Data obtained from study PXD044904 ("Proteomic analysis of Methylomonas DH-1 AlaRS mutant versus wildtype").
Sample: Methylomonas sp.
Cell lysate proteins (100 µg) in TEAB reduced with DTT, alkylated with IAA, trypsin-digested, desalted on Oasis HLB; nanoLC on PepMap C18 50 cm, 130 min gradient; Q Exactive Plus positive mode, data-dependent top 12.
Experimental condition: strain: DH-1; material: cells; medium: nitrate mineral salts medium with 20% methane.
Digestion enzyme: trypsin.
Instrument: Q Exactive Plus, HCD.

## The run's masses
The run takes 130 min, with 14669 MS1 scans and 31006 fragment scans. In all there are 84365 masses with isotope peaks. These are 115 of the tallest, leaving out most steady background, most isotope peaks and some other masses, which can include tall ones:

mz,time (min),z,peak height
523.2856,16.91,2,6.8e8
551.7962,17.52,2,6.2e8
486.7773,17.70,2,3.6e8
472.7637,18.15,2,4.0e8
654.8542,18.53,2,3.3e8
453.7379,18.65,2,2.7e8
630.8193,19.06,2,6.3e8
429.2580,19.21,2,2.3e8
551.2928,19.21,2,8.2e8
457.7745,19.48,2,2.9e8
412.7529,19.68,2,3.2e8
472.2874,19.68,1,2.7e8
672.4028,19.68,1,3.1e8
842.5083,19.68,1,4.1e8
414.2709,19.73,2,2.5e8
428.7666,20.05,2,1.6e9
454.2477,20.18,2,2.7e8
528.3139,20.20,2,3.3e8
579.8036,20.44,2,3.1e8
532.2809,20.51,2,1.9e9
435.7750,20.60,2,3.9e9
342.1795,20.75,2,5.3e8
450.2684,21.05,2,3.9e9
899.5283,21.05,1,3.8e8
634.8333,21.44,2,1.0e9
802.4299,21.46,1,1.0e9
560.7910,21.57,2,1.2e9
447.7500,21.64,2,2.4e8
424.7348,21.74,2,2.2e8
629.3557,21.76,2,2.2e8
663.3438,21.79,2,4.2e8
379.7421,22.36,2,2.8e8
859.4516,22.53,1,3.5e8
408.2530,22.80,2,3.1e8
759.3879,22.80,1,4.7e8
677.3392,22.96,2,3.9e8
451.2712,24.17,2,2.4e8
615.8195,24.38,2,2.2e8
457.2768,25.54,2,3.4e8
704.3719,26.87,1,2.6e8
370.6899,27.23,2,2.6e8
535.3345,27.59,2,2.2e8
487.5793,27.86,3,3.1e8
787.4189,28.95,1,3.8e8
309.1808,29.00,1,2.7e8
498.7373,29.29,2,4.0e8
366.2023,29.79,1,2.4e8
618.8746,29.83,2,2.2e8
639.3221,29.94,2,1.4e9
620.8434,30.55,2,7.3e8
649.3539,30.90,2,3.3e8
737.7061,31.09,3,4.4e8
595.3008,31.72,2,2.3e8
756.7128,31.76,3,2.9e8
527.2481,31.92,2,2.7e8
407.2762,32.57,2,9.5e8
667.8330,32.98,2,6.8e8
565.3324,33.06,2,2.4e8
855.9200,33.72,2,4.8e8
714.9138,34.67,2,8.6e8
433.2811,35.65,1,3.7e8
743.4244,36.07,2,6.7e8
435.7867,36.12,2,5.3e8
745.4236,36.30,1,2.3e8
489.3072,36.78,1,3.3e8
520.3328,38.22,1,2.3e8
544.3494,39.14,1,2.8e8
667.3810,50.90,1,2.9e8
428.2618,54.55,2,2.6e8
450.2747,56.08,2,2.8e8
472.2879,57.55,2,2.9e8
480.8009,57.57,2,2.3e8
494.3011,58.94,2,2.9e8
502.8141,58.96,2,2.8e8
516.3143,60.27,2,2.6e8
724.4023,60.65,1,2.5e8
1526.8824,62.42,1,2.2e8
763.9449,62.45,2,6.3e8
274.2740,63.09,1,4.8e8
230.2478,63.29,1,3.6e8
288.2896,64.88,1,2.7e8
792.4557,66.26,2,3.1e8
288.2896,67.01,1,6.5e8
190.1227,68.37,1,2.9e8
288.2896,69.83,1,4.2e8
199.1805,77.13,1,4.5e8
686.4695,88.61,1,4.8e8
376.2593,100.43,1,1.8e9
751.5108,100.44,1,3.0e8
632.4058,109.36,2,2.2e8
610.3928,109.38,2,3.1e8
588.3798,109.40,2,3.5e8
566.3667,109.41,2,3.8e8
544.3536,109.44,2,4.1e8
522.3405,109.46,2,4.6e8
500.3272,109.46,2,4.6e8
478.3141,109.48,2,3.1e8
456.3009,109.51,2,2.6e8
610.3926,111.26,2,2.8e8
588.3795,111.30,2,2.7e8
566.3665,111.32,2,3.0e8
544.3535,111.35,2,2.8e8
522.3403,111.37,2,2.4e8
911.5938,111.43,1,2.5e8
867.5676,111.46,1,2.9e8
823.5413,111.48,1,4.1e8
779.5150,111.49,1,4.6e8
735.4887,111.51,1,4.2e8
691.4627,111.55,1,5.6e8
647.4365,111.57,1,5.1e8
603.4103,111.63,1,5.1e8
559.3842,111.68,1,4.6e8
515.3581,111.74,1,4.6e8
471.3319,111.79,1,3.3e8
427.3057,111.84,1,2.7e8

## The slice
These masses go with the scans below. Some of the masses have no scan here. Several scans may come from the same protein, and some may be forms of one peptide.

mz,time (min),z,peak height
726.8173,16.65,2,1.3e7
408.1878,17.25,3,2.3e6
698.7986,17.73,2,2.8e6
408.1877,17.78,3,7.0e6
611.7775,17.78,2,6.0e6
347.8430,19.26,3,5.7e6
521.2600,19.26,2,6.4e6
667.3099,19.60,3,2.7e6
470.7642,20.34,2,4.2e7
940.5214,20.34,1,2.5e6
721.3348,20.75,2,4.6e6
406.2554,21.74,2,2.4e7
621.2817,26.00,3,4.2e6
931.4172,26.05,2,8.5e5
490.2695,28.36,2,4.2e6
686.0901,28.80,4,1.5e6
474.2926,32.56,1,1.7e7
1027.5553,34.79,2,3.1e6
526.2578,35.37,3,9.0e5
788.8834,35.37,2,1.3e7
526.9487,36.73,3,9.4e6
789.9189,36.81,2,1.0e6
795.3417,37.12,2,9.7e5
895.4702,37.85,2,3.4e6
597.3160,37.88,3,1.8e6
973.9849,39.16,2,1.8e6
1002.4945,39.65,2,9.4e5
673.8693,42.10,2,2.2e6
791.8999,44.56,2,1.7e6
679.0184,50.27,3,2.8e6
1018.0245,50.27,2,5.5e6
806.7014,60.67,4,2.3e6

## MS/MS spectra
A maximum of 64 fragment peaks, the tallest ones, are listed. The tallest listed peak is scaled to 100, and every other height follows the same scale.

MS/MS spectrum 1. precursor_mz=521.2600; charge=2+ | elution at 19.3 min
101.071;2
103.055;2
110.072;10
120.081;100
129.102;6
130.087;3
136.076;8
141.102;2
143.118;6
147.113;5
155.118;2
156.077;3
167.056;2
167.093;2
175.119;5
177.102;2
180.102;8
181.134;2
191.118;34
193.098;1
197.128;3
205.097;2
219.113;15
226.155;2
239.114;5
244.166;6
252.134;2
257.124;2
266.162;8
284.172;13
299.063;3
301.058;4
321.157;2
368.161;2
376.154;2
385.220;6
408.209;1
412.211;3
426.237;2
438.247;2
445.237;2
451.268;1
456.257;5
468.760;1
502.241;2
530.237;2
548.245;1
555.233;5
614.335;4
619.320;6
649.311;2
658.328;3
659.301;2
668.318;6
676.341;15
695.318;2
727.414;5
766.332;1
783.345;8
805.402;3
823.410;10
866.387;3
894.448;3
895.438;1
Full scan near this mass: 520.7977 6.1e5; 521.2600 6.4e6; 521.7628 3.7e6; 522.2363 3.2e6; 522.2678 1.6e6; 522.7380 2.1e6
Peak assignments:
- F immonium, 120.08
- a2, 191.12
- b2, 219.11
- y6, 676.34
- y2, 284.17
- H immonium, 110.07
- y7, 823.41
- Y immonium, 136.08
- y2-18, 266.16
- y3, 385.22
- y1-18, 129.10
- y5, 619.32
- int(TH), 239.11
- y4, 456.26
- y1, 147.11
- y8, 894.45
- y1-17, 130.09
- y7^2+, 412.21
- y6-18, 658.33
- y7-18, 805.40
- int(FG-28), 177.10
- int(FG), 205.10
- y4-18, 438.25
- int(FGY), 368.16
Best candidate: FAFGYATHK - almost certain, 99%
Source protein: Formate dehydrogenase (A1356_08805, A0AA91I621, Methylomonas koyamae)
Further peaks fit a co-eluting peptide: LM[+15.9949]DLGC[+57.0215]YR [z=2] - y1 175.12, b3 376.15, y4 555.23, y5 668.32, y6 783.35

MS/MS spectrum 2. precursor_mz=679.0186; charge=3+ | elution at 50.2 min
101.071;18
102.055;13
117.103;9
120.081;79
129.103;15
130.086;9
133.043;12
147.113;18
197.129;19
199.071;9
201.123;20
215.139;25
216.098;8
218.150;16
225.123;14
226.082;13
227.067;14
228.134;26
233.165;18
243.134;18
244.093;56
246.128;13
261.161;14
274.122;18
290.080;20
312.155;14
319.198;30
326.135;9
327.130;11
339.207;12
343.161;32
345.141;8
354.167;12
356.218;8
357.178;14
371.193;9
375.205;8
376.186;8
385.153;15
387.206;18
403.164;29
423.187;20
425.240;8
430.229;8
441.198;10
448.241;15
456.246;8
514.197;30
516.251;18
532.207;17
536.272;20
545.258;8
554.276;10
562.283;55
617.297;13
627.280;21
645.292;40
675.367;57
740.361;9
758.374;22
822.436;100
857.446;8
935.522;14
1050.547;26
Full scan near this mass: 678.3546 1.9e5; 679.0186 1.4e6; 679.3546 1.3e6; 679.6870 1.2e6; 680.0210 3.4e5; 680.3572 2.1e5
Peak assignments:
- y7, 822.44
- F immonium, 120.08
- y6, 675.37
- int(QD), 244.09
- y5, 562.28
- b5, 645.29
- int(VQD), 343.16
- y3, 319.20
- b4-18, 514.20
- int(LEC[+57.0215]), 403.16
- y9, 1050.55
- int(VQ), 228.13
- a2, 215.14
- b6, 758.37
- b5-18, 627.28
- int(EC[+57.0215]), 290.08
- y2-17, 201.12
- int(C[+57.0215]LI), 387.21
- b2, 243.13
- int(IF-28), 233.17
- Q immonium, 101.07
- int(C[+57.0215]L), 274.12
- int(LEC[+57.0215]L), 516.25
- y1, 147.11
- b4, 532.21
- y2, 218.15
- y1-18, 129.10
- int(LEC[+57.0215]-18), 385.15
- y4, 448.24
- int(IF), 261.16
- b2-18, 225.12
- int(QDI), 357.18
- y8, 935.52
- int(C[+57.0215]L-28), 246.13
- a1, 102.06
- a5, 617.30
- b3-18, 354.17
- C(cam) immonium, 133.04
- int(NET-18), 327.13
- b6-18, 740.36
- y1-17, 130.09
- int(FLN), 375.21
- int(NET), 345.14
- y5-17, 545.26
- int(IVQD), 456.25
- int(DIF), 376.19
- int(QD-28), 216.10
- y4-18, 430.23
- b7, 857.45
Best candidate: ELEC[+57.0215]LIVQDIFLNETAK - almost certain, 99%
Source protein: Formate dehydrogenase (A1356_08805, A0AA91I621, Methylomonas koyamae)

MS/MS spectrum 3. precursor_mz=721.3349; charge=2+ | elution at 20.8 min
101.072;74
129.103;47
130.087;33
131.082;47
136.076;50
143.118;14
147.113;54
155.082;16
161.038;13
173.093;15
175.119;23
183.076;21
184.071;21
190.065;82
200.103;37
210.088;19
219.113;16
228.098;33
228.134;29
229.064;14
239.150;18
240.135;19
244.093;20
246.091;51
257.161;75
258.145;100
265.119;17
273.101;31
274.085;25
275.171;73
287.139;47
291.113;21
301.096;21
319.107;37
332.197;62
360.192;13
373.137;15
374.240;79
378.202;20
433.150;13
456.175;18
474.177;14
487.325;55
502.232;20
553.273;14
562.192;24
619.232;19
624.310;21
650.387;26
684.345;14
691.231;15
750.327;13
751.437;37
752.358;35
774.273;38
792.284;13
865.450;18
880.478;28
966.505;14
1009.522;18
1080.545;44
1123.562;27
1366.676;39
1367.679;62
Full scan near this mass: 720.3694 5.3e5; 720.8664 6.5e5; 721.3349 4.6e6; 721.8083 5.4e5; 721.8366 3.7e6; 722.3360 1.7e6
Peak assignments:
- y2-17, 258.15
- a1, 190.07
- y3, 374.24
- y2-18, 257.16
- Q immonium, 101.07
- y2, 275.17
- y4, 487.33
- y1, 147.11
- Y immonium, 136.08
- y1-18, 129.10
- b6-18, 774.27
- b2, 319.11
- y6, 751.44
- y1-17, 130.09
- int(VQ), 228.13
- y7, 880.48
- y9, 1123.56
- y5, 650.39
- b4, 562.19
- a2, 291.11
- b2-18, 301.10
- int(NE), 244.09
- int(TYL), 378.20
- y8, 1009.52
- int(TY), 265.12
- int(NEE), 373.14
- b5, 691.23
- int(TYL-18), 360.19
- b6, 792.28
- b3, 433.15
Best candidate: [+57.0215]-C[+57.0215]TNEETYLVQK - more likely than not, 75%
Source protein: Formate dehydrogenase (A1356_08805, A0AA91I621, Methylomonas koyamae), if the peptide is right

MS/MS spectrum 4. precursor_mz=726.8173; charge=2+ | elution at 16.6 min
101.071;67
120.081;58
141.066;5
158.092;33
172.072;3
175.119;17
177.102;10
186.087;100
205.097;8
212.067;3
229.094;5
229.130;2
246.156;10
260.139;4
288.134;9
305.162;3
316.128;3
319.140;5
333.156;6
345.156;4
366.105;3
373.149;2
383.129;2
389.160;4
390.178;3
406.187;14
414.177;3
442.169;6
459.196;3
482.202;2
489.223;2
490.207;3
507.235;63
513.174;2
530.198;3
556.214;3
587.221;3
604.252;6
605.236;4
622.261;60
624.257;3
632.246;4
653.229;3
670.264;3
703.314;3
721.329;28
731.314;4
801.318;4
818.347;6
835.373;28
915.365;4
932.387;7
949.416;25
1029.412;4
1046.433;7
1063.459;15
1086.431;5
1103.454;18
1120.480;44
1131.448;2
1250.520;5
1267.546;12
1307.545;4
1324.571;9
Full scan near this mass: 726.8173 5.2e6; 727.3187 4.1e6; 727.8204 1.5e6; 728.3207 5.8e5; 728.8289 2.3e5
Peak assignments:
- b2, 186.09
- a1, 101.07
- y4, 507.24
- y5, 622.26
- F immonium, 120.08
- y10, 1120.48
- a2, 158.09
- y7, 835.37
- y6, 721.33
- y8, 949.42
- y10-17, 1103.45
- y1, 175.12
- y9, 1063.46
- y3, 406.19
- y11, 1267.55
- int(GF-28), 177.10
- y2, 246.16
- y12, 1324.57
- int(GF), 205.10
- y8-17, 932.39
- y9-17, 1046.43
- y5-18, 604.25
- y7-17, 818.35
- b3, 333.16
- y11-17, 1250.52
- int(NN), 229.09
- int(FGN), 319.14
- y3-17, 389.16
- y5-17, 605.24
- y12-17, 1307.55
- a3, 305.16
- y4-17, 490.21
- b4, 390.18
- int(GN), 172.07
- y6-18, 703.31
- y4-18, 489.22
- y2-17, 229.13
Best candidate: [+57.0215]-AGFGNNNVDTC[+57.0215]AR - highly likely, 90%
Source protein: Formate dehydrogenase (A1356_08805, A0AA91I621, Methylomonas koyamae)

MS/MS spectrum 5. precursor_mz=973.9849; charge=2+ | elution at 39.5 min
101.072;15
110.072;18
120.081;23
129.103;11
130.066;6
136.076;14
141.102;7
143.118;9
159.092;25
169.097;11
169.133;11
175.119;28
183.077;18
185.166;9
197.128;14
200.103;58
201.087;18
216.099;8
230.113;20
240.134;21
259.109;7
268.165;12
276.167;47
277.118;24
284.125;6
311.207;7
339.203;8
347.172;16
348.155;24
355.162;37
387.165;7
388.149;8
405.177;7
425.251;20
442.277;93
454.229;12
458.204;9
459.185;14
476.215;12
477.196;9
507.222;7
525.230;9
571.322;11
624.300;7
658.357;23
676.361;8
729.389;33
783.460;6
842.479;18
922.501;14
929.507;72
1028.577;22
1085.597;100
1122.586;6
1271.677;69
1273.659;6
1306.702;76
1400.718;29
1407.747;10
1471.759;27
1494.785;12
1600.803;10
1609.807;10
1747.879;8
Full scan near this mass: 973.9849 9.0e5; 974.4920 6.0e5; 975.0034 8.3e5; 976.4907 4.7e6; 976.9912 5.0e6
Peak assignments:
- y11, 1085.60
- y4, 442.28
- y9, 929.51
- y12, 1271.68
- b2, 200.10
- y7, 729.39
- y13, 1400.72
- y1, 175.12
- y14, 1471.76
- W immonium, 159.09
- int(FE), 277.12
- int(FEA), 348.16
- F immonium, 120.08
- y6, 658.36
- y10, 1028.58
- y4-17, 425.25
- y8, 842.48
- int(EA), 201.09
- b2-17, 183.08
- b3, 347.17
- Q immonium, 101.07
- b4-17, 459.19
- b4, 476.22
- int(PGL), 268.17
- y5, 571.32
- y15, 1600.80
- int(FEAE), 477.20
- b4-18, 458.20
- y16, 1747.88
- int(AEW), 387.17
- int(QFE), 405.18
- int(FE-18), 259.11
- int(EPG), 284.13
Best candidate: AQFEAEWGVSLASEPGLR - almost certain, 99%
Source protein: Formate dehydrogenase (A1356_08805, A0AA91I621, Methylomonas koyamae)

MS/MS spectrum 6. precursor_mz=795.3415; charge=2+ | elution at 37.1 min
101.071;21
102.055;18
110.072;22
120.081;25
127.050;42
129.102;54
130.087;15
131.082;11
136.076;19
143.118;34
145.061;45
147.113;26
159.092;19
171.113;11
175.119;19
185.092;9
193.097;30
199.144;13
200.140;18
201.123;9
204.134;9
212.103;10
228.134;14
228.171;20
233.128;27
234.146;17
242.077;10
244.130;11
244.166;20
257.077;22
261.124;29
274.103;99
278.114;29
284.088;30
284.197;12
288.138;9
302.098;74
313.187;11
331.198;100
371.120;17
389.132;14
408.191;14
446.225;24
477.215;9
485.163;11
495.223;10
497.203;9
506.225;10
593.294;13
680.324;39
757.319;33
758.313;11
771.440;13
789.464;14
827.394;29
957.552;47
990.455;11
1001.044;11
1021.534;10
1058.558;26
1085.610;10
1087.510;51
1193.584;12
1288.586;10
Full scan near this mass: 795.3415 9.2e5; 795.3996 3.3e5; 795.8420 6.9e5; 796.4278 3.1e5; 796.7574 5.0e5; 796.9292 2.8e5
Peak assignments:
- y3, 331.20
- a2, 274.10
- b2, 302.10
- y1-18, 129.10
- y9, 1087.51
- a1, 145.06
- y6, 680.32
- int(PYFSFD), 757.32
- b2-18, 284.09
- y7, 827.39
- int(PY), 261.12
- int(PY-28), 233.13
- y1, 147.11
- F immonium, 120.08
- y4, 446.23
- Y immonium, 136.08
- E immonium, 102.06
- b3-18, 371.12
- y2, 234.15
- y1-17, 130.09
- b3, 389.13
- int(PYF), 408.19
- y5, 593.29
- y3-18, 313.19
- b4-18, 485.16
- y8, 990.46
- y11, 1288.59
- int(PYFS), 495.22
- int(NP), 212.10
- int(PS), 185.09
- int(FSFD), 497.20
Best candidate: [+57.0215]-DESNPYFSFDPSK - about even, 55%; DE[+57.0215]SNPYFSFDPSK - less likely, 10%; D[+57.0215]ESNPYFSFDPSK - less likely, 10%
The site of the modification is ambiguous.
Source protein: Formate dehydrogenase (A1356_08805, A0AA91I621, Methylomonas koyamae), if the peptide is right

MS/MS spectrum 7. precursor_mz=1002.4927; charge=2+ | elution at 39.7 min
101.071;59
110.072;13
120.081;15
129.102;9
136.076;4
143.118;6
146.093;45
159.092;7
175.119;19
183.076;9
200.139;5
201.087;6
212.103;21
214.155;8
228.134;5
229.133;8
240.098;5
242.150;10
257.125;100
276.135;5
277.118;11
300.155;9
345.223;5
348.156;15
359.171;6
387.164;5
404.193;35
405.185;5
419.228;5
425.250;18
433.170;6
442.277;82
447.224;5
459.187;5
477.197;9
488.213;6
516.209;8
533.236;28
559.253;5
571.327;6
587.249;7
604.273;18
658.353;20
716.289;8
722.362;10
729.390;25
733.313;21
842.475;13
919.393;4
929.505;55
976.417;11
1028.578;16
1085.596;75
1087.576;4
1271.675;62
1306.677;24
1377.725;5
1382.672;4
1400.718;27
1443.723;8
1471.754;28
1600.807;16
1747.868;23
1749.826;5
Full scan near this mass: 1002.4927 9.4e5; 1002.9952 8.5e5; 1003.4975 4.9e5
Compared with scan 5, this peptide measures about 57.02 Da heavier. The peaks in common include scan 5's y9, y10, y11, y12, y13, y14, y15 and y16. Moved by the same mass: that scan's b2 to 257.13, b3 to 404.19, b4 to 533.24.
Peak assignments:
- b2, 257.13
- y4, 442.28
- y11, 1085.60
- y12, 1271.68
- a1, 101.07
- y9, 929.51
- b3, 404.19
- b4, 533.24
- y14, 1471.75
- y13, 1400.72
- y7, 729.39
- y16, 1747.87
- b6, 733.31
- y6, 658.35
- y1, 175.12
- b5, 604.27
- y4-17, 425.25
- y10, 1028.58
- y15, 1600.81
- int(FEA), 348.16
- F immonium, 120.08
- y8, 842.48
- b8, 976.42
- int(FE), 277.12
- int(EA-18), 183.08
- int(FEAE), 477.20
- a2, 229.13
- b4-17, 516.21
- b6-17, 716.29
- b5-17, 587.25
- W immonium, 159.09
- int(EA), 201.09
- b3-17, 387.16
- int(QF), 276.14
- b2-17, 240.10
- y3, 345.22
- b7, 919.39
Best candidate: [+57.0215]-AQFEAEWGVSLASEPGLR - about even, 55%
Source protein: Formate dehydrogenase (A1356_08805, A0AA91I621, Methylomonas koyamae), if the peptide is right

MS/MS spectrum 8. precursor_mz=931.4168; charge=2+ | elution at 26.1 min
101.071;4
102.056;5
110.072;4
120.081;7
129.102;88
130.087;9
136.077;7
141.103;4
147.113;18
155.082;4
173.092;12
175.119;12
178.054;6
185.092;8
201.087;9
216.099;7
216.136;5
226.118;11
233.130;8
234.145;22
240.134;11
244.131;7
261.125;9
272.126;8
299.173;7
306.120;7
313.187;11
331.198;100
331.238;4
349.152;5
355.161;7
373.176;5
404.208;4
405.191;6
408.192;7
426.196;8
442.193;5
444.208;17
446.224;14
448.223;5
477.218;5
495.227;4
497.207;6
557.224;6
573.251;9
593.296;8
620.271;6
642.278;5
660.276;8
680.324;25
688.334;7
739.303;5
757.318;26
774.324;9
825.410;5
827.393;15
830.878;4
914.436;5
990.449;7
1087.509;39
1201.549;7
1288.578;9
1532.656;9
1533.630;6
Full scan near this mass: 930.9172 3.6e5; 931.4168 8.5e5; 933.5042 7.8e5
Peak assignments:
- y3, 331.20
- y1-18, 129.10
- y9, 1087.51
- int(PYFSFD), 757.32
- y6, 680.32
- y2, 234.15
- y1, 147.11
- b4, 444.21
- y7, 827.39
- y4, 446.22
- a2, 173.09
- y3-18, 313.19
- y11, 1288.58
- y1-17, 130.09
- b7, 774.32
- b2, 201.09
- int(PY), 261.13
- b5, 573.25
- y13, 1532.66
- y5, 593.30
- int(PS), 185.09
- b4-18, 426.20
- b6, 660.28
- int(PY-28), 233.13
- int(KD), 244.13
- int(PYF), 408.19
- Y immonium, 136.08
- y8, 990.45
- y10, 1201.55
- F immonium, 120.08
- b6-18, 642.28
- E immonium, 102.06
- y2-18, 216.14
- y14^2+, 830.88
- int(PYFS), 495.23
Best candidate: AEKDESNPYFSFDPSK as its M+1 isotope - almost certain, 99%
Source protein: Formate dehydrogenase (A1356_08805, A0AA91I621, Methylomonas koyamae)

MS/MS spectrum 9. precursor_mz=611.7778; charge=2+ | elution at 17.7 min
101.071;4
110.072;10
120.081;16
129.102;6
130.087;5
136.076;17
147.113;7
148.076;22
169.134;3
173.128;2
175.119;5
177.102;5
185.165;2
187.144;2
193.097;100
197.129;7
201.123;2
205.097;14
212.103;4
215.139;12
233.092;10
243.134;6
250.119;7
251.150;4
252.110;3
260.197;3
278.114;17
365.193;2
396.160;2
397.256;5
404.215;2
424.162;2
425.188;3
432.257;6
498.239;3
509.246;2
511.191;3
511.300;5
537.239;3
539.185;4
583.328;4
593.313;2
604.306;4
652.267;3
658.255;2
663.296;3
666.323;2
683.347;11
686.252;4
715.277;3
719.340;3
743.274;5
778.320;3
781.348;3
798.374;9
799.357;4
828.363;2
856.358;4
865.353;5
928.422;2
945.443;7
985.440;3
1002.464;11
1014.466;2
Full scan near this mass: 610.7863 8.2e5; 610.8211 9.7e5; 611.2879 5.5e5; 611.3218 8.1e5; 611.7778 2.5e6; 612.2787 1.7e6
Peak assignments:
- a1, 193.10
- Y immonium, 136.08
- b2, 278.11
- F immonium, 120.08
- int(GF), 205.10
- y9, 1002.46
- y6, 683.35
- H immonium, 110.07
- y7, 798.37
- y1, 147.11
- y8, 945.44
- a2, 250.12
- y1-18, 129.10
- y1-17, 130.09
- y4, 511.30
- y3, 397.26
- int(GF-28), 177.10
- int(HL), 251.15
- y2, 260.20
- int(NH), 252.11
- y9-17, 985.44
- y7-17, 781.35
- y6-17, 666.32
- y8-17, 928.42
- int(NHL), 365.19
Best candidate: [+57.0215]-YGFDGDNHLK - highly likely, 85%
Source protein: Formate dehydrogenase (A1356_08805, A0AA91I621, Methylomonas koyamae)

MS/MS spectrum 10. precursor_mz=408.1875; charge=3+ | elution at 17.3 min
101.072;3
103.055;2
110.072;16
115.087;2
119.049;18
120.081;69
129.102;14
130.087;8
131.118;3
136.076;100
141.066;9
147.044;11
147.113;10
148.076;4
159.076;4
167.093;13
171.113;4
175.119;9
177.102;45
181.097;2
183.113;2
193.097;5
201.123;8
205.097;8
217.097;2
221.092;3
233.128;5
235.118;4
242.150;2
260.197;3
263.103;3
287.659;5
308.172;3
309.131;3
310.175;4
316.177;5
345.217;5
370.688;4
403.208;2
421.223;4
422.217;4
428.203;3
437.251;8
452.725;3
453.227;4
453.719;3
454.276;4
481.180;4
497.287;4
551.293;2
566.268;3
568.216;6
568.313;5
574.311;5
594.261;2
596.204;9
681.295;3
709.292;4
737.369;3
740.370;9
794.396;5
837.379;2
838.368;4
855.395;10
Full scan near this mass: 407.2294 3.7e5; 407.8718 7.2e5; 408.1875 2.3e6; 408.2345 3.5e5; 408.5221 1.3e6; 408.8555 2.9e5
Peak assignments:
- Y immonium, 136.08
- F immonium, 120.08
- int(GF-28), 177.10
- H immonium, 110.07
- y1-18, 129.10
- y7, 855.40
- y1, 147.11
- y6, 740.37
- y1-17, 130.09
- int(GF), 205.10
- y3-17, 437.25
- a2, 193.10
- y7-17, 838.37
- int(GDNH[+57.0215]), 481.18
- y6^2+, 370.69
- y3, 454.28
- int(NH[+57.0215]L), 422.22
- y7^2+, 428.20
- int(FD), 263.10
- b2, 221.09
- int(NH[+57.0215]), 309.13
- y2, 260.20
- int(H[+57.0215]L), 308.17
- y7-18, 837.38
- y4-17, 551.29
Best candidate: YGFDGDNH[+57.0215]LK - highly likely, 90%
Source protein: Formate dehydrogenase (A1356_08805, A0AA91I621, Methylomonas koyamae)

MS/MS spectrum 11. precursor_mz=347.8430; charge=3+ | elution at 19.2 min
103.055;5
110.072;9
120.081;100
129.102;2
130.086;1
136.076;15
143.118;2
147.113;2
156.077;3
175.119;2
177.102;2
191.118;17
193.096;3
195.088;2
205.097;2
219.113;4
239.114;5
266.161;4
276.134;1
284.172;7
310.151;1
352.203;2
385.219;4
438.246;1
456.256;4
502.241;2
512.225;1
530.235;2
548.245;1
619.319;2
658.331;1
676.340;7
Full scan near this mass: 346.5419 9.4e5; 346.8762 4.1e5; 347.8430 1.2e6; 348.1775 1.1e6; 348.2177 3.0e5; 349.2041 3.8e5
Same neutral mass as scan 1, at another charge and at about the same time. The peaks in common include scan 1's b2, y1, y2, y3, y4, y5 and y6.
Peak assignments:
- F immonium, 120.08
- a2, 191.12
- Y immonium, 136.08
- H immonium, 110.07
- y6, 676.34
- y2, 284.17
- int(TH), 239.11
- y2-18, 266.16
- b2, 219.11
- y4, 456.26
- y3, 385.22
- y1-18, 129.10
- int(FG-28), 177.10
- int(FG), 205.10
- y5, 619.32
- y1, 147.11
- y1-17, 130.09
- y6-18, 658.33
- int(ATH), 310.15
- y4-18, 438.25
- int(AFG), 276.13
Best candidate: FAFGYATHK - almost certain, 99%
Source protein: Formate dehydrogenase (A1356_08805, A0AA91I621, Methylomonas koyamae)

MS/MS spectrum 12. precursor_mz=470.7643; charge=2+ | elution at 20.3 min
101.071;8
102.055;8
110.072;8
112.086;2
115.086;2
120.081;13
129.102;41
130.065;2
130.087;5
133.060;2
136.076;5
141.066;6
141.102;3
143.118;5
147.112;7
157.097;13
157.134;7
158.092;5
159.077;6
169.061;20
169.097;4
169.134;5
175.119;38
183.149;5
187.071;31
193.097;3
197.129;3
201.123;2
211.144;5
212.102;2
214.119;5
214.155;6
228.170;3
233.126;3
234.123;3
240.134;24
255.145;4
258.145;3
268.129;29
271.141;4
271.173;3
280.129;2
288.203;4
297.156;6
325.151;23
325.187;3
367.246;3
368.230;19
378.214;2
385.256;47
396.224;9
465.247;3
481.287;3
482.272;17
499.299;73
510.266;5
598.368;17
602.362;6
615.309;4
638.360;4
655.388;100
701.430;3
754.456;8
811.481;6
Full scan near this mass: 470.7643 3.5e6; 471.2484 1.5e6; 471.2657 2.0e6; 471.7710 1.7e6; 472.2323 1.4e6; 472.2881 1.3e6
Peak assignments:
- y6, 655.39
- y4, 499.30
- y3, 385.26
- int(GV-28), 129.10
- y1, 175.12
- b2, 187.07
- b3-18, 268.13
- b4-18, 325.15
- b2-18, 169.06
- y3-17, 368.23
- y5, 598.37
- y4-17, 482.27
- int(GV), 157.10
- a1, 102.06
- y7, 754.46
- y8, 811.48
- a2, 159.08
- int(VN), 214.12
- int(PL-28), 183.15
- int(PL), 211.14
- y1-17, 158.09
- int(GVN), 271.14
- y6-17, 638.36
- y2, 288.20
- a3, 258.15
- int(NPL), 325.19
- y4-18, 481.29
- y3-18, 367.25
- R-17 immonium, 112.09
- int(NP), 212.10
Best candidate: EGVGVNPLR - almost certain, 99%
Source protein: Formate dehydrogenase (A1356_08805, A0AA91I621, Methylomonas koyamae)

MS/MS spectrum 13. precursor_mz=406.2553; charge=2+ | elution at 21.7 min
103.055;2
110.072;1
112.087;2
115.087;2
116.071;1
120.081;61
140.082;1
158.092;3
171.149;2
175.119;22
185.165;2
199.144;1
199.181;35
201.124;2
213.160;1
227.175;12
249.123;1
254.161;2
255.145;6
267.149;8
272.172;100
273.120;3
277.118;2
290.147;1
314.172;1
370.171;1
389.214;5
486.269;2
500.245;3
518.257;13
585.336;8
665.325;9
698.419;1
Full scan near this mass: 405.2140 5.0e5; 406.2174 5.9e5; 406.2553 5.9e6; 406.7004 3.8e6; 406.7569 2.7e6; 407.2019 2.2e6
Peak assignments:
- y2, 272.17
- a2, 199.18
- y1, 175.12
- b2, 227.18
- y5, 585.34
- y2-17, 255.15
- y1-17, 158.09
- int(VV-28), 171.15
- y2-18, 254.16
- int(IV-28), 185.17
- R-17 immonium, 112.09
- y4, 486.27
- int(IV), 213.16
- int(VV), 199.14
- y6, 698.42
- int(VVD), 314.17
- y3-17, 370.17
Best candidate: LIVVDPR - almost certain, 99%
Source protein: Formate dehydrogenase (A1356_08805, A0AA91I621, Methylomonas koyamae)

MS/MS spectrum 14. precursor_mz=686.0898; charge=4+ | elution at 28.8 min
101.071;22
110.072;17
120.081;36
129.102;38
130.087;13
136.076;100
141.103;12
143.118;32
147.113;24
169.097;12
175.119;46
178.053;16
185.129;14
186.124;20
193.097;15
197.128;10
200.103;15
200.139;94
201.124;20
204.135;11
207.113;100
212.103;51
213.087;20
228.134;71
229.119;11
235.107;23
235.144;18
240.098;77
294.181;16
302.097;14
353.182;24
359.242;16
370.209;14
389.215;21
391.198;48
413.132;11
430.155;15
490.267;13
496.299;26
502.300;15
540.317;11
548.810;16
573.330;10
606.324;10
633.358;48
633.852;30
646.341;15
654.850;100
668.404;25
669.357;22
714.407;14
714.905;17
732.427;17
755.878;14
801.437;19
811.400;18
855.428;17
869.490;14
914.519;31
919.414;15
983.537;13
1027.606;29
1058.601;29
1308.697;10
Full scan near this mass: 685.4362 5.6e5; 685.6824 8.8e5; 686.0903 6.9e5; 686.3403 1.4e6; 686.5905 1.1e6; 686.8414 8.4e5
Peak assignments:
- y11^2+, 654.85
- Y immonium, 136.08
- a2, 200.14
- b2, 228.13
- b3, 391.20
- y5, 633.36
- y1, 175.12
- y4, 496.30
- Q immonium, 101.07
- int(DI-28), 201.12
- int(DP), 213.09
- y14-17^2+, 811.40
- y6, 732.43
- y15^2+, 855.43
- H immonium, 110.07
- y3, 359.24
- y9^2+, 548.81
- b8, 919.41
- int(AQ), 200.10
- y11-17^2+, 646.34
- int(QGED), 430.16
- y13^2+, 755.88
- y7, 869.49
- int(IA), 185.13
- int(GED), 302.10
- b4, 490.27
- y8, 983.54
- int(DI), 229.12
- y10^2+, 606.32
- y11, 1308.70
Best candidate: [+57.0215]-GLYVQGEDIAQSDPDINHVHHALR - more likely than not, 75%
Source protein: Formate dehydrogenase (A1356_08805, A0AA91I621, Methylomonas koyamae), if the peptide is right

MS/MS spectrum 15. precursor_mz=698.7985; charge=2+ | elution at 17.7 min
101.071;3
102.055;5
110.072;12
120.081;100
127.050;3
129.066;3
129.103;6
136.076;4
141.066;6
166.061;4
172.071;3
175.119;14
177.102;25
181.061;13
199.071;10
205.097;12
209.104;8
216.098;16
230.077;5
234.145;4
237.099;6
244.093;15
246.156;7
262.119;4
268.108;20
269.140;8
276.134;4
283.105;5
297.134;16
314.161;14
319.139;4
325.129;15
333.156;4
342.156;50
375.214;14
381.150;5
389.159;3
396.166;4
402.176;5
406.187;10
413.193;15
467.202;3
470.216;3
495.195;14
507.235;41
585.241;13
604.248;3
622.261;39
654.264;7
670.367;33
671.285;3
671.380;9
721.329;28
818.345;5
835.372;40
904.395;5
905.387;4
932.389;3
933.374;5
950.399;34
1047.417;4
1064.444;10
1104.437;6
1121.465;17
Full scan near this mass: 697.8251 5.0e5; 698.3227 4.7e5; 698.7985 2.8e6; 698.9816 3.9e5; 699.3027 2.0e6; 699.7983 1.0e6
Relative to scan 4, this peptide measures about 56.04 Da lighter. Shared peaks include scan 4's y1, y2, y3, y4, y5, y6 and y7. Moved by the same mass: scan 4's y10 to 1064.44 (y9 here).
Peak assignments:
- F immonium, 120.08
- y4, 507.24
- y7, 835.37
- y5, 622.26
- y8, 950.40
- y6, 721.33
- int(GF-28), 177.10
- y10, 1121.47
- y1, 175.12
- int(GF), 205.10
- y9, 1064.44
- y3, 406.19
- y2, 246.16
- y10-17, 1104.44
- y8-17, 933.37
- y7-17, 818.35
- int(NN[+0.9840]), 230.08
- int(FGN), 319.14
- y9-17, 1047.42
- int(GFG), 262.12
- b3, 276.13
- b4, 333.16
- b2, 129.07
- y3-17, 389.16
- y5-18, 604.25
- y8-18, 932.39
- int(GN), 172.07
- a2, 101.07
Best candidate: AGFGNN[+0.9840]NVDTC[+57.0215]AR - almost certain, 99%
Source protein: Formate dehydrogenase (A1356_08805, A0AA91I621, Methylomonas koyamae)

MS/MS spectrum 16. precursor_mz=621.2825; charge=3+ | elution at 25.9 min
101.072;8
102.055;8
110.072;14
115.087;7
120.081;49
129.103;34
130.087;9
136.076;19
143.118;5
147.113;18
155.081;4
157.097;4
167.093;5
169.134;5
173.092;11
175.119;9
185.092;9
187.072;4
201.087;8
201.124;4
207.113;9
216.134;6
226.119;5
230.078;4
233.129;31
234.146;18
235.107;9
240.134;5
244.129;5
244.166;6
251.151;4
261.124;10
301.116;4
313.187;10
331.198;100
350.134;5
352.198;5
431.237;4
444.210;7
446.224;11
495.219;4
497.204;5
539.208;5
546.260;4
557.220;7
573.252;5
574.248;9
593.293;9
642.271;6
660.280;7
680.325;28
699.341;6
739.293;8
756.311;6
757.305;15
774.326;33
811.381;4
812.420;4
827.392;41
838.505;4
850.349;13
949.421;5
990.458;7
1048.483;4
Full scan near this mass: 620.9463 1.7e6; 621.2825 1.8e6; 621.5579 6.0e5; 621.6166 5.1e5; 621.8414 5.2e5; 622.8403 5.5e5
Peak assignments:
- y3, 331.20
- F immonium, 120.08
- y7, 827.39
- y1-18, 129.10
- b7, 774.33
- int(PY-28), 233.13
- y6, 680.33
- Y immonium, 136.08
- y1, 147.11
- y2, 234.15
- b7-17, 757.31
- a2, 173.09
- y4, 446.22
- int(PY), 261.12
- y3-18, 313.19
- int(PS), 185.09
- y5, 593.29
- int(FS), 235.11
- int(FS-28), 207.11
- y1-17, 130.09
- E immonium, 102.06
- b2, 201.09
- y8, 990.46
- b4, 444.21
- b6, 660.28
- y2-18, 216.13
- b7-18, 756.31
- b6-18, 642.27
- int(FSFD), 497.20
- int(SFD), 350.13
- int(KD), 244.13
- b5, 573.25
- y3-18^2+, 157.10
Best candidate: AEKDESNPYFSFDPSK as its M+1 isotope - almost certain, 99%
Source protein: Formate dehydrogenase (A1356_08805, A0AA91I621, Methylomonas koyamae)

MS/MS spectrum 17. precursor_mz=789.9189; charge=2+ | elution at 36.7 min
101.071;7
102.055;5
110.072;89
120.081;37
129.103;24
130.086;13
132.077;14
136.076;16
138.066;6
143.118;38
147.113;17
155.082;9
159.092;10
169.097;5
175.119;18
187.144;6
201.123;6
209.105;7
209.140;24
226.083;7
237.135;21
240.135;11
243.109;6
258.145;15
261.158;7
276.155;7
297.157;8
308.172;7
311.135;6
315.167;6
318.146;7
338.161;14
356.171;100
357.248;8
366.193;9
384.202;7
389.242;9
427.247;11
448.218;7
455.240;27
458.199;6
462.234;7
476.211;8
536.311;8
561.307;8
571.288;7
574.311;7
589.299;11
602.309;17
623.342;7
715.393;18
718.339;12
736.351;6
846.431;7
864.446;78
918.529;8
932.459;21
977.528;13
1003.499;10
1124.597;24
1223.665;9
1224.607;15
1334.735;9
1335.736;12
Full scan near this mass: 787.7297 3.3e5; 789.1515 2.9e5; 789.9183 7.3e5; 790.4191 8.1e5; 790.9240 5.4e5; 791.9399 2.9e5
Peak assignments:
- b3, 356.17
- H immonium, 110.07
- y8, 864.45
- F immonium, 120.08
- b4, 455.24
- y1-18, 129.10
- y10, 1124.60
- int(HV-28), 209.14
- int(HV), 237.14
- b6, 715.39
- y1, 147.11
- b5, 602.31
- y2-18, 258.15
- b3-18, 338.16
- y1-17, 130.09
- y9, 977.53
- a4, 427.25
- int(PGSSFL), 589.30
- y11, 1223.67
- int(PG), 155.08
- y3, 389.24
- int(PGSSF), 476.21
- y4, 536.31
- y2, 276.16
- y7^2+, 384.20
- int(FL), 261.16
- y8-18, 846.43
- int(AH), 209.11
- a5, 574.31
- int(AHV), 308.17
- y5, 623.34
- E immonium, 102.06
Best candidate: FAHVFLPGSSFLEK - almost certain, 99%
Source protein: Formate dehydrogenase (A1356_08805, A0AA91I621, Methylomonas koyamae)

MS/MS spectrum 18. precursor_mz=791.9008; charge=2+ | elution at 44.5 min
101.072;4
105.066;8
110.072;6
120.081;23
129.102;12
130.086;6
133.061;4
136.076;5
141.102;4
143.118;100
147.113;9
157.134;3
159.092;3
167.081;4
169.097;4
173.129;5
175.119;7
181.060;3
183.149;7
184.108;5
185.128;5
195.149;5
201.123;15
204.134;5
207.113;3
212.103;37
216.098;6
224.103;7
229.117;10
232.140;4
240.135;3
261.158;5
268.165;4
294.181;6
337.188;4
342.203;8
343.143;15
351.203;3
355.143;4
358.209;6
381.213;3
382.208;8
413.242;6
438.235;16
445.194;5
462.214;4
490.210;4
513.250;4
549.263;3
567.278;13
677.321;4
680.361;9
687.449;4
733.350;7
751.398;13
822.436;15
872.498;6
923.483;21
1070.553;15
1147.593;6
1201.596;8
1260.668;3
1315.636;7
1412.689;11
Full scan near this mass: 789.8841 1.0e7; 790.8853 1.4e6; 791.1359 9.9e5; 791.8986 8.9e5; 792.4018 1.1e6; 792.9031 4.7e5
Peak assignments:
- a1, 143.12
- int(PN), 212.10
- F immonium, 120.08
- y9, 923.48
- y4, 438.24
- y10, 1070.55
- y8, 822.44
- int(PNM), 343.14
- y7, 751.40
- y5, 567.28
- y1-18, 129.10
- y13, 1412.69
- y6, 680.36
- y1, 147.11
- y11, 1201.60
- b3, 382.21
- y12, 1315.64
- y1-17, 130.09
- y2, 294.18
- int(PN-28), 184.11
- int(AI), 185.13
- b2, 268.17
- b4, 513.25
- int(PNMF), 490.21
- int(AI-28), 157.13
- y3, 381.21
- y5-18, 549.26
Best candidate: [+57.0215]-IPNMFTAAIEGSFK - highly likely, 85%
Source protein: Formate dehydrogenase (A1356_08805, A0AA91I621, Methylomonas koyamae)

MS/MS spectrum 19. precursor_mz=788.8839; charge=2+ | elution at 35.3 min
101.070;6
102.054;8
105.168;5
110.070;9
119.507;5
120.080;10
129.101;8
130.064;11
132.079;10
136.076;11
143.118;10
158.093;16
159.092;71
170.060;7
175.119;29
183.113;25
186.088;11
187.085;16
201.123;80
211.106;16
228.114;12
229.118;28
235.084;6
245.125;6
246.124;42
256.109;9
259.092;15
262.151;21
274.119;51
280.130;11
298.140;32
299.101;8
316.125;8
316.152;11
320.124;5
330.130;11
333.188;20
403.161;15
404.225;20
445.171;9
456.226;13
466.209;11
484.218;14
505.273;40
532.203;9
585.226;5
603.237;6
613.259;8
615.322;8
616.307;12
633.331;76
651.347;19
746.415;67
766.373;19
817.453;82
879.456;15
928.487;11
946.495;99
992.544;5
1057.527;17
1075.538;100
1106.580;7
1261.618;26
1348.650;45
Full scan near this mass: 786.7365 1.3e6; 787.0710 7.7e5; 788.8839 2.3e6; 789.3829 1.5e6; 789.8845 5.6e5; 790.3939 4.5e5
Peak assignments:
- y10, 1075.54
- y9, 946.50
- y8, 817.45
- a2, 201.12
- y6, 633.33
- W immonium, 159.09
- y7, 746.42
- int(SW), 274.12
- y12, 1348.65
- int(SW-28), 246.12
- y5, 505.27
- b3-18, 298.14
- y1, 175.12
- b2, 229.12
- y11, 1261.62
- y2, 262.15
- y3, 333.19
- y4, 404.23
- y10-18, 1057.53
- y1-17, 158.09
- b2-18, 211.11
- int(EE), 259.09
- int(SWE), 403.16
- b4-18, 484.22
- y6-17, 616.31
- int(EEA), 330.13
- b3, 316.15
- y9-18, 928.49
- int(SW-18), 256.11
- int(SWEE), 532.20
- int(WEE), 445.17
- a1, 102.05
- b5-18, 613.26
- y6-18, 615.32
- y2-17, 245.13
- Q immonium, 101.07
Best candidate: EVSWEEAIQTAASR - almost certain, 99%
Source protein: Formate dehydrogenase (A1356_08805, A0AA91I621, Methylomonas koyamae)

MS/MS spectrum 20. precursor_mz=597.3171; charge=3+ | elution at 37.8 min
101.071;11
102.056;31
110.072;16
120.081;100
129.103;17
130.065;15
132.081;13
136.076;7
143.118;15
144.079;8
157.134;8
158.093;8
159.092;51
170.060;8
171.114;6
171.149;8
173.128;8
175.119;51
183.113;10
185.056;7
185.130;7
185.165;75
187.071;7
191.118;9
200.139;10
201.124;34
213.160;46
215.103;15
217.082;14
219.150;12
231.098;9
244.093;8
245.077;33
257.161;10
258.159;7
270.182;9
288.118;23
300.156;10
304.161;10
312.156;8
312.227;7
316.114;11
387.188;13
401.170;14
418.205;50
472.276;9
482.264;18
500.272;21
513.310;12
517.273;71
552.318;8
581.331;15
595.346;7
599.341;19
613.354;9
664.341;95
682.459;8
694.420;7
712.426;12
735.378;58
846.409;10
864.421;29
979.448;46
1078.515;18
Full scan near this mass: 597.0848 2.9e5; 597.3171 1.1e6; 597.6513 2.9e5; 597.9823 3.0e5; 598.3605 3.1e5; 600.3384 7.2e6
Peak assignments:
- F immonium, 120.08
- y5, 664.34
- a2, 185.17
- y4, 517.27
- y6, 735.38
- y1, 175.12
- y3, 418.21
- b2, 213.16
- y8, 979.45
- int(VT), 201.12
- int(DE), 245.08
- E immonium, 102.06
- y7, 864.42
- int(TEG), 288.12
- b6, 599.34
- y9, 1078.52
- b6-18, 581.33
- int(VD), 215.10
- int(GL-28), 143.12
- int(DE-28), 217.08
- int(VTEG), 387.19
- b7, 712.43
- int(DEA), 316.11
- y2, 304.16
- int(VT-18), 183.11
- int(EGL), 300.16
- y7-18, 846.41
- int(TE), 231.10
- int(GLV), 270.18
- int(VT-28), 173.13
- int(NE), 244.09
- y1-17, 158.09
- b7-18, 694.42
- int(EG), 187.07
- b3, 312.23
- int(GL), 171.11
Best candidate: VIVTEGLVDEAFVNER - almost certain, 99%
Source protein: Formate dehydrogenase (A1356_08805, A0AA91I621, Methylomonas koyamae)

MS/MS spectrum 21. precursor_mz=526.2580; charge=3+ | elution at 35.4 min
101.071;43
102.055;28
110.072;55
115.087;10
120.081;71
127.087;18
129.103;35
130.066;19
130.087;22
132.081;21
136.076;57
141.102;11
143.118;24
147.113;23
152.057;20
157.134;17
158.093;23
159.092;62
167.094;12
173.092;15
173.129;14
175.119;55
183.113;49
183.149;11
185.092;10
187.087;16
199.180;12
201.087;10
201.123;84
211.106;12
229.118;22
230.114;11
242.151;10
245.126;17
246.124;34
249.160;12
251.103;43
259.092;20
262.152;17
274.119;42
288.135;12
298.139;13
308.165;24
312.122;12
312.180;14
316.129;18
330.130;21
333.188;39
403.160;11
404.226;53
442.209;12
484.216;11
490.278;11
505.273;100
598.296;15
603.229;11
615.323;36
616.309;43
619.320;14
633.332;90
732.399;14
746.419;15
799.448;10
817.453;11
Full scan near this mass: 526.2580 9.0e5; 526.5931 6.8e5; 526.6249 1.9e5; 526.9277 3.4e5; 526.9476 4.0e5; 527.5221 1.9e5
Same neutral mass as scan 19, in a different charge state and at about the same time. The peaks in common include that scan's y1, y2, y3, y4, y5, y6, y7 and y8.
Peak assignments:
- y5, 505.27
- y6, 633.33
- a2, 201.12
- W immonium, 159.09
- y1, 175.12
- y4, 404.23
- Q immonium, 101.07
- y6-17, 616.31
- int(SW), 274.12
- y3, 333.19
- y6-18, 615.32
- int(SW-28), 246.12
- a1, 102.06
- y6-18^2+, 308.17
- y1-17, 158.09
- b2, 229.12
- int(EEA), 330.13
- int(EE), 259.09
- int(WE), 316.13
- y2-17, 245.13
- y2, 262.15
- int(TA), 173.09
- y7, 746.42
- b3-18, 298.14
- b2-18, 211.11
- int(WE-28), 288.14
- int(EEA-18), 312.12
- y8, 817.45
- int(QT), 230.11
- b4-18, 484.22
- int(SWE), 403.16
- y8-18, 799.45
- int(EA), 201.09
- int(IQ), 242.15
Best candidate: EVSWEEAIQTAASR - almost certain, 99%
Source protein: Formate dehydrogenase (A1356_08805, A0AA91I621, Methylomonas koyamae)

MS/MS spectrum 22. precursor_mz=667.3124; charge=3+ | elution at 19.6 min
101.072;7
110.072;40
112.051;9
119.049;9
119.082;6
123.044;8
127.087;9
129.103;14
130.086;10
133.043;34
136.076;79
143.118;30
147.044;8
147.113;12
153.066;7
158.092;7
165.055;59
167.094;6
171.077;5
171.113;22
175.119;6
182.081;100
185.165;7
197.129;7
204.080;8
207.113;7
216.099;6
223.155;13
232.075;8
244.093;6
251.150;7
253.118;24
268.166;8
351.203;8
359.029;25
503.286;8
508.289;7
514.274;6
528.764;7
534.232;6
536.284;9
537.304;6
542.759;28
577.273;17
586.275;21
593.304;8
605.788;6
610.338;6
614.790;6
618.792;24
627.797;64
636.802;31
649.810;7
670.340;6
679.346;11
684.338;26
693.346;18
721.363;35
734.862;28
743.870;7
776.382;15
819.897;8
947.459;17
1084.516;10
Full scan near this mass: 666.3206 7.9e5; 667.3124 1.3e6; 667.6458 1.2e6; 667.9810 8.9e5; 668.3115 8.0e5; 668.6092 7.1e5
Peak assignments:
- y1, 182.08
- Y immonium, 136.08
- b12-18^2+, 627.80
- H immonium, 110.07
- b7, 721.36
- C(cam) immonium, 133.04
- b12^2+, 636.80
- a2, 143.12
- b10^2+, 542.76
- b14-18^2+, 734.86
- b13-18^2+, 684.34
- y2, 253.12
- b2, 171.11
- b11^2+, 586.28
- b13^2+, 693.35
- b11-18^2+, 577.27
- b9, 947.46
- b10, 1084.52
- b5, 536.28
- int(C[+57.0215]A-28), 204.08
- int(C[+57.0215]A), 232.08
- b6, 593.30
- a5, 508.29
- Q immonium, 101.07
- b14^2+, 743.87
Best candidate: AVIDHGQPEHSTITTC[+57.0215]AY - almost certain, 99%
Source protein: Formate dehydrogenase (A1356_08805, A0AA91I621, Methylomonas koyamae)

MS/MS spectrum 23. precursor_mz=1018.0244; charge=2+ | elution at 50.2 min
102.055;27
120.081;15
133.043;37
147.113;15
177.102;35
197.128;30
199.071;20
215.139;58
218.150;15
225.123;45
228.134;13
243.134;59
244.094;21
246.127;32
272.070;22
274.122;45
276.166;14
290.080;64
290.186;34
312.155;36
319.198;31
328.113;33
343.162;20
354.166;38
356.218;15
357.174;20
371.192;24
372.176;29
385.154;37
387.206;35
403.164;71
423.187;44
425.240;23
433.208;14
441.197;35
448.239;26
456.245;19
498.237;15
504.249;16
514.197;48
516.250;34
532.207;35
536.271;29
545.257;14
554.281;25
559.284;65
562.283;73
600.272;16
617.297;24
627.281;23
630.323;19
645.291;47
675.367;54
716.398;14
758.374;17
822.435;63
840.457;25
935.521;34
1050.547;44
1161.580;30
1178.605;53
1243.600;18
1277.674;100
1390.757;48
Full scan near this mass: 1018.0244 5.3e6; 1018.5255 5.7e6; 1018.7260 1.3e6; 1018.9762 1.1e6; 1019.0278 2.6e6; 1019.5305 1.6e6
Same neutral mass as scan 2, at another charge and at about the same time. Recurring here: scan 2's y2, y3, y4, y5, y6, y7, y8 and y9.
Peak assignments:
- y11, 1277.67
- y5, 562.28
- int(LEC[+57.0215]), 403.16
- int(EC[+57.0215]), 290.08
- y7, 822.44
- b2, 243.13
- a2, 215.14
- y6, 675.37
- y10, 1178.61
- b4-18, 514.20
- y12, 1390.76
- b5, 645.29
- b2-18, 225.12
- int(C[+57.0215]L), 274.12
- y9, 1050.55
- b3-18, 354.17
- C(cam) immonium, 133.04
- int(LEC[+57.0215]-18), 385.15
- int(C[+57.0215]LI), 387.21
- b4, 532.21
- y8, 935.52
- int(LEC[+57.0215]L), 516.25
- int(C[+57.0215]L-28), 246.13
- y3, 319.20
- y10-17, 1161.58
- b3, 372.18
- a1, 102.06
- y4, 448.24
- a5, 617.30
- b5-18, 627.28
- int(EC[+57.0215]-18), 272.07
- int(QD), 244.09
- int(QDI), 357.17
- int(VQD), 343.16
- int(IVQD), 456.25
- b6, 758.37
- int(QDIF), 504.25
- y2, 218.15
- y1, 147.11
- F immonium, 120.08
- y5-17, 545.26
- int(VQ), 228.13
Best candidate: ELEC[+57.0215]LIVQDIFLNETAK - almost certain, 99%
Source protein: Formate dehydrogenase (A1356_08805, A0AA91I621, Methylomonas koyamae)

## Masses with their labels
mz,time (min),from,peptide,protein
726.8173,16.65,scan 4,[+57.0215]-AGFGNNNVDTC[+57.0215]AR,Formate dehydrogenase (A0AA91I621)
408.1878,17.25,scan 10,YGFDGDNH[+57.0215]LK,Formate dehydrogenase (A0AA91I621)
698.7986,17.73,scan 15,AGFGNN[+0.9840]NVDTC[+57.0215]AR,Formate dehydrogenase (A0AA91I621)
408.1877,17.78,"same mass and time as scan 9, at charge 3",[+57.0215]-YGFDGDNHLK,Formate dehydrogenase (A0AA91I621)
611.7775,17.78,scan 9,[+57.0215]-YGFDGDNHLK,Formate dehydrogenase (A0AA91I621)
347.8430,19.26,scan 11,FAFGYATHK,Formate dehydrogenase (A0AA91I621)
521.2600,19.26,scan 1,FAFGYATHK,Formate dehydrogenase (A0AA91I621)
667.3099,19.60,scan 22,AVIDHGQPEHSTITTC[+57.0215]AY,Formate dehydrogenase (A0AA91I621)
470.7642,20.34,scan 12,EGVGVNPLR,Formate dehydrogenase (A0AA91I621)
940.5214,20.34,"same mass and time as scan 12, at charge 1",EGVGVNPLR,Formate dehydrogenase (A0AA91I621)
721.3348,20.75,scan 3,[+57.0215]-C[+57.0215]TNEETYLVQK (uncertain),"Formate dehydrogenase (A0AA91I621), if the peptide is right"
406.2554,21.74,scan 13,LIVVDPR,Formate dehydrogenase (A0AA91I621)
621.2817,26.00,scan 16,AEKDESNPYFSFDPSK as its M+1 isotope,Formate dehydrogenase (A0AA91I621)
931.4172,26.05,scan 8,AEKDESNPYFSFDPSK as its M+1 isotope,Formate dehydrogenase (A0AA91I621)
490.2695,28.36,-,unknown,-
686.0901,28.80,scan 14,[+57.0215]-GLYVQGEDIAQSDPDINHVHHALR (uncertain),"Formate dehydrogenase (A0AA91I621), if the peptide is right"
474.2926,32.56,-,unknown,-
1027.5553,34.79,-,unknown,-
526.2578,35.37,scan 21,EVSWEEAIQTAASR,Formate dehydrogenase (A0AA91I621)
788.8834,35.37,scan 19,EVSWEEAIQTAASR,Formate dehydrogenase (A0AA91I621)
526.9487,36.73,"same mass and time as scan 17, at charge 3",FAHVFLPGSSFLEK,Formate dehydrogenase (A0AA91I621)
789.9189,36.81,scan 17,FAHVFLPGSSFLEK,Formate dehydrogenase (A0AA91I621)
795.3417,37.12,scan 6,[+57.0215]-DESNPYFSFDPSK (uncertain),"Formate dehydrogenase (A0AA91I621), if the peptide is right"
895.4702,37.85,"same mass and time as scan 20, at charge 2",VIVTEGLVDEAFVNER,Formate dehydrogenase (A0AA91I621)
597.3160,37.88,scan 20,VIVTEGLVDEAFVNER,Formate dehydrogenase (A0AA91I621)
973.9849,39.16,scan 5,AQFEAEWGVSLASEPGLR,Formate dehydrogenase (A0AA91I621)
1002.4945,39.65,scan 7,[+57.0215]-AQFEAEWGVSLASEPGLR (uncertain),"Formate dehydrogenase (A0AA91I621), if the peptide is right"
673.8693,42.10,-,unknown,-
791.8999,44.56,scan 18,[+57.0215]-IPNMFTAAIEGSFK,Formate dehydrogenase (A0AA91I621)
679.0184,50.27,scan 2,ELEC[+57.0215]LIVQDIFLNETAK,Formate dehydrogenase (A0AA91I621)
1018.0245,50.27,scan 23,ELEC[+57.0215]LIVQDIFLNETAK,Formate dehydrogenase (A0AA91I621)
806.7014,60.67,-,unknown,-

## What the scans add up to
- Scans 1, 2, 4, 5, 8, 9, 10, 11, 12, 13, 15, 16, 17, 18, 19, 20, 21, 22 and 23: 13 peptides of Formate dehydrogenase (A1356_08805, A0AA91I621, Methylomonas koyamae). These scans cover residues 141-166, 229-246, 284-292, 310-323, 358-370, 430-436, 470-485, 566-574, 605-636 and 661-691 of its 950 residues. Scans 3, 6, 7 and 14 may belong here too.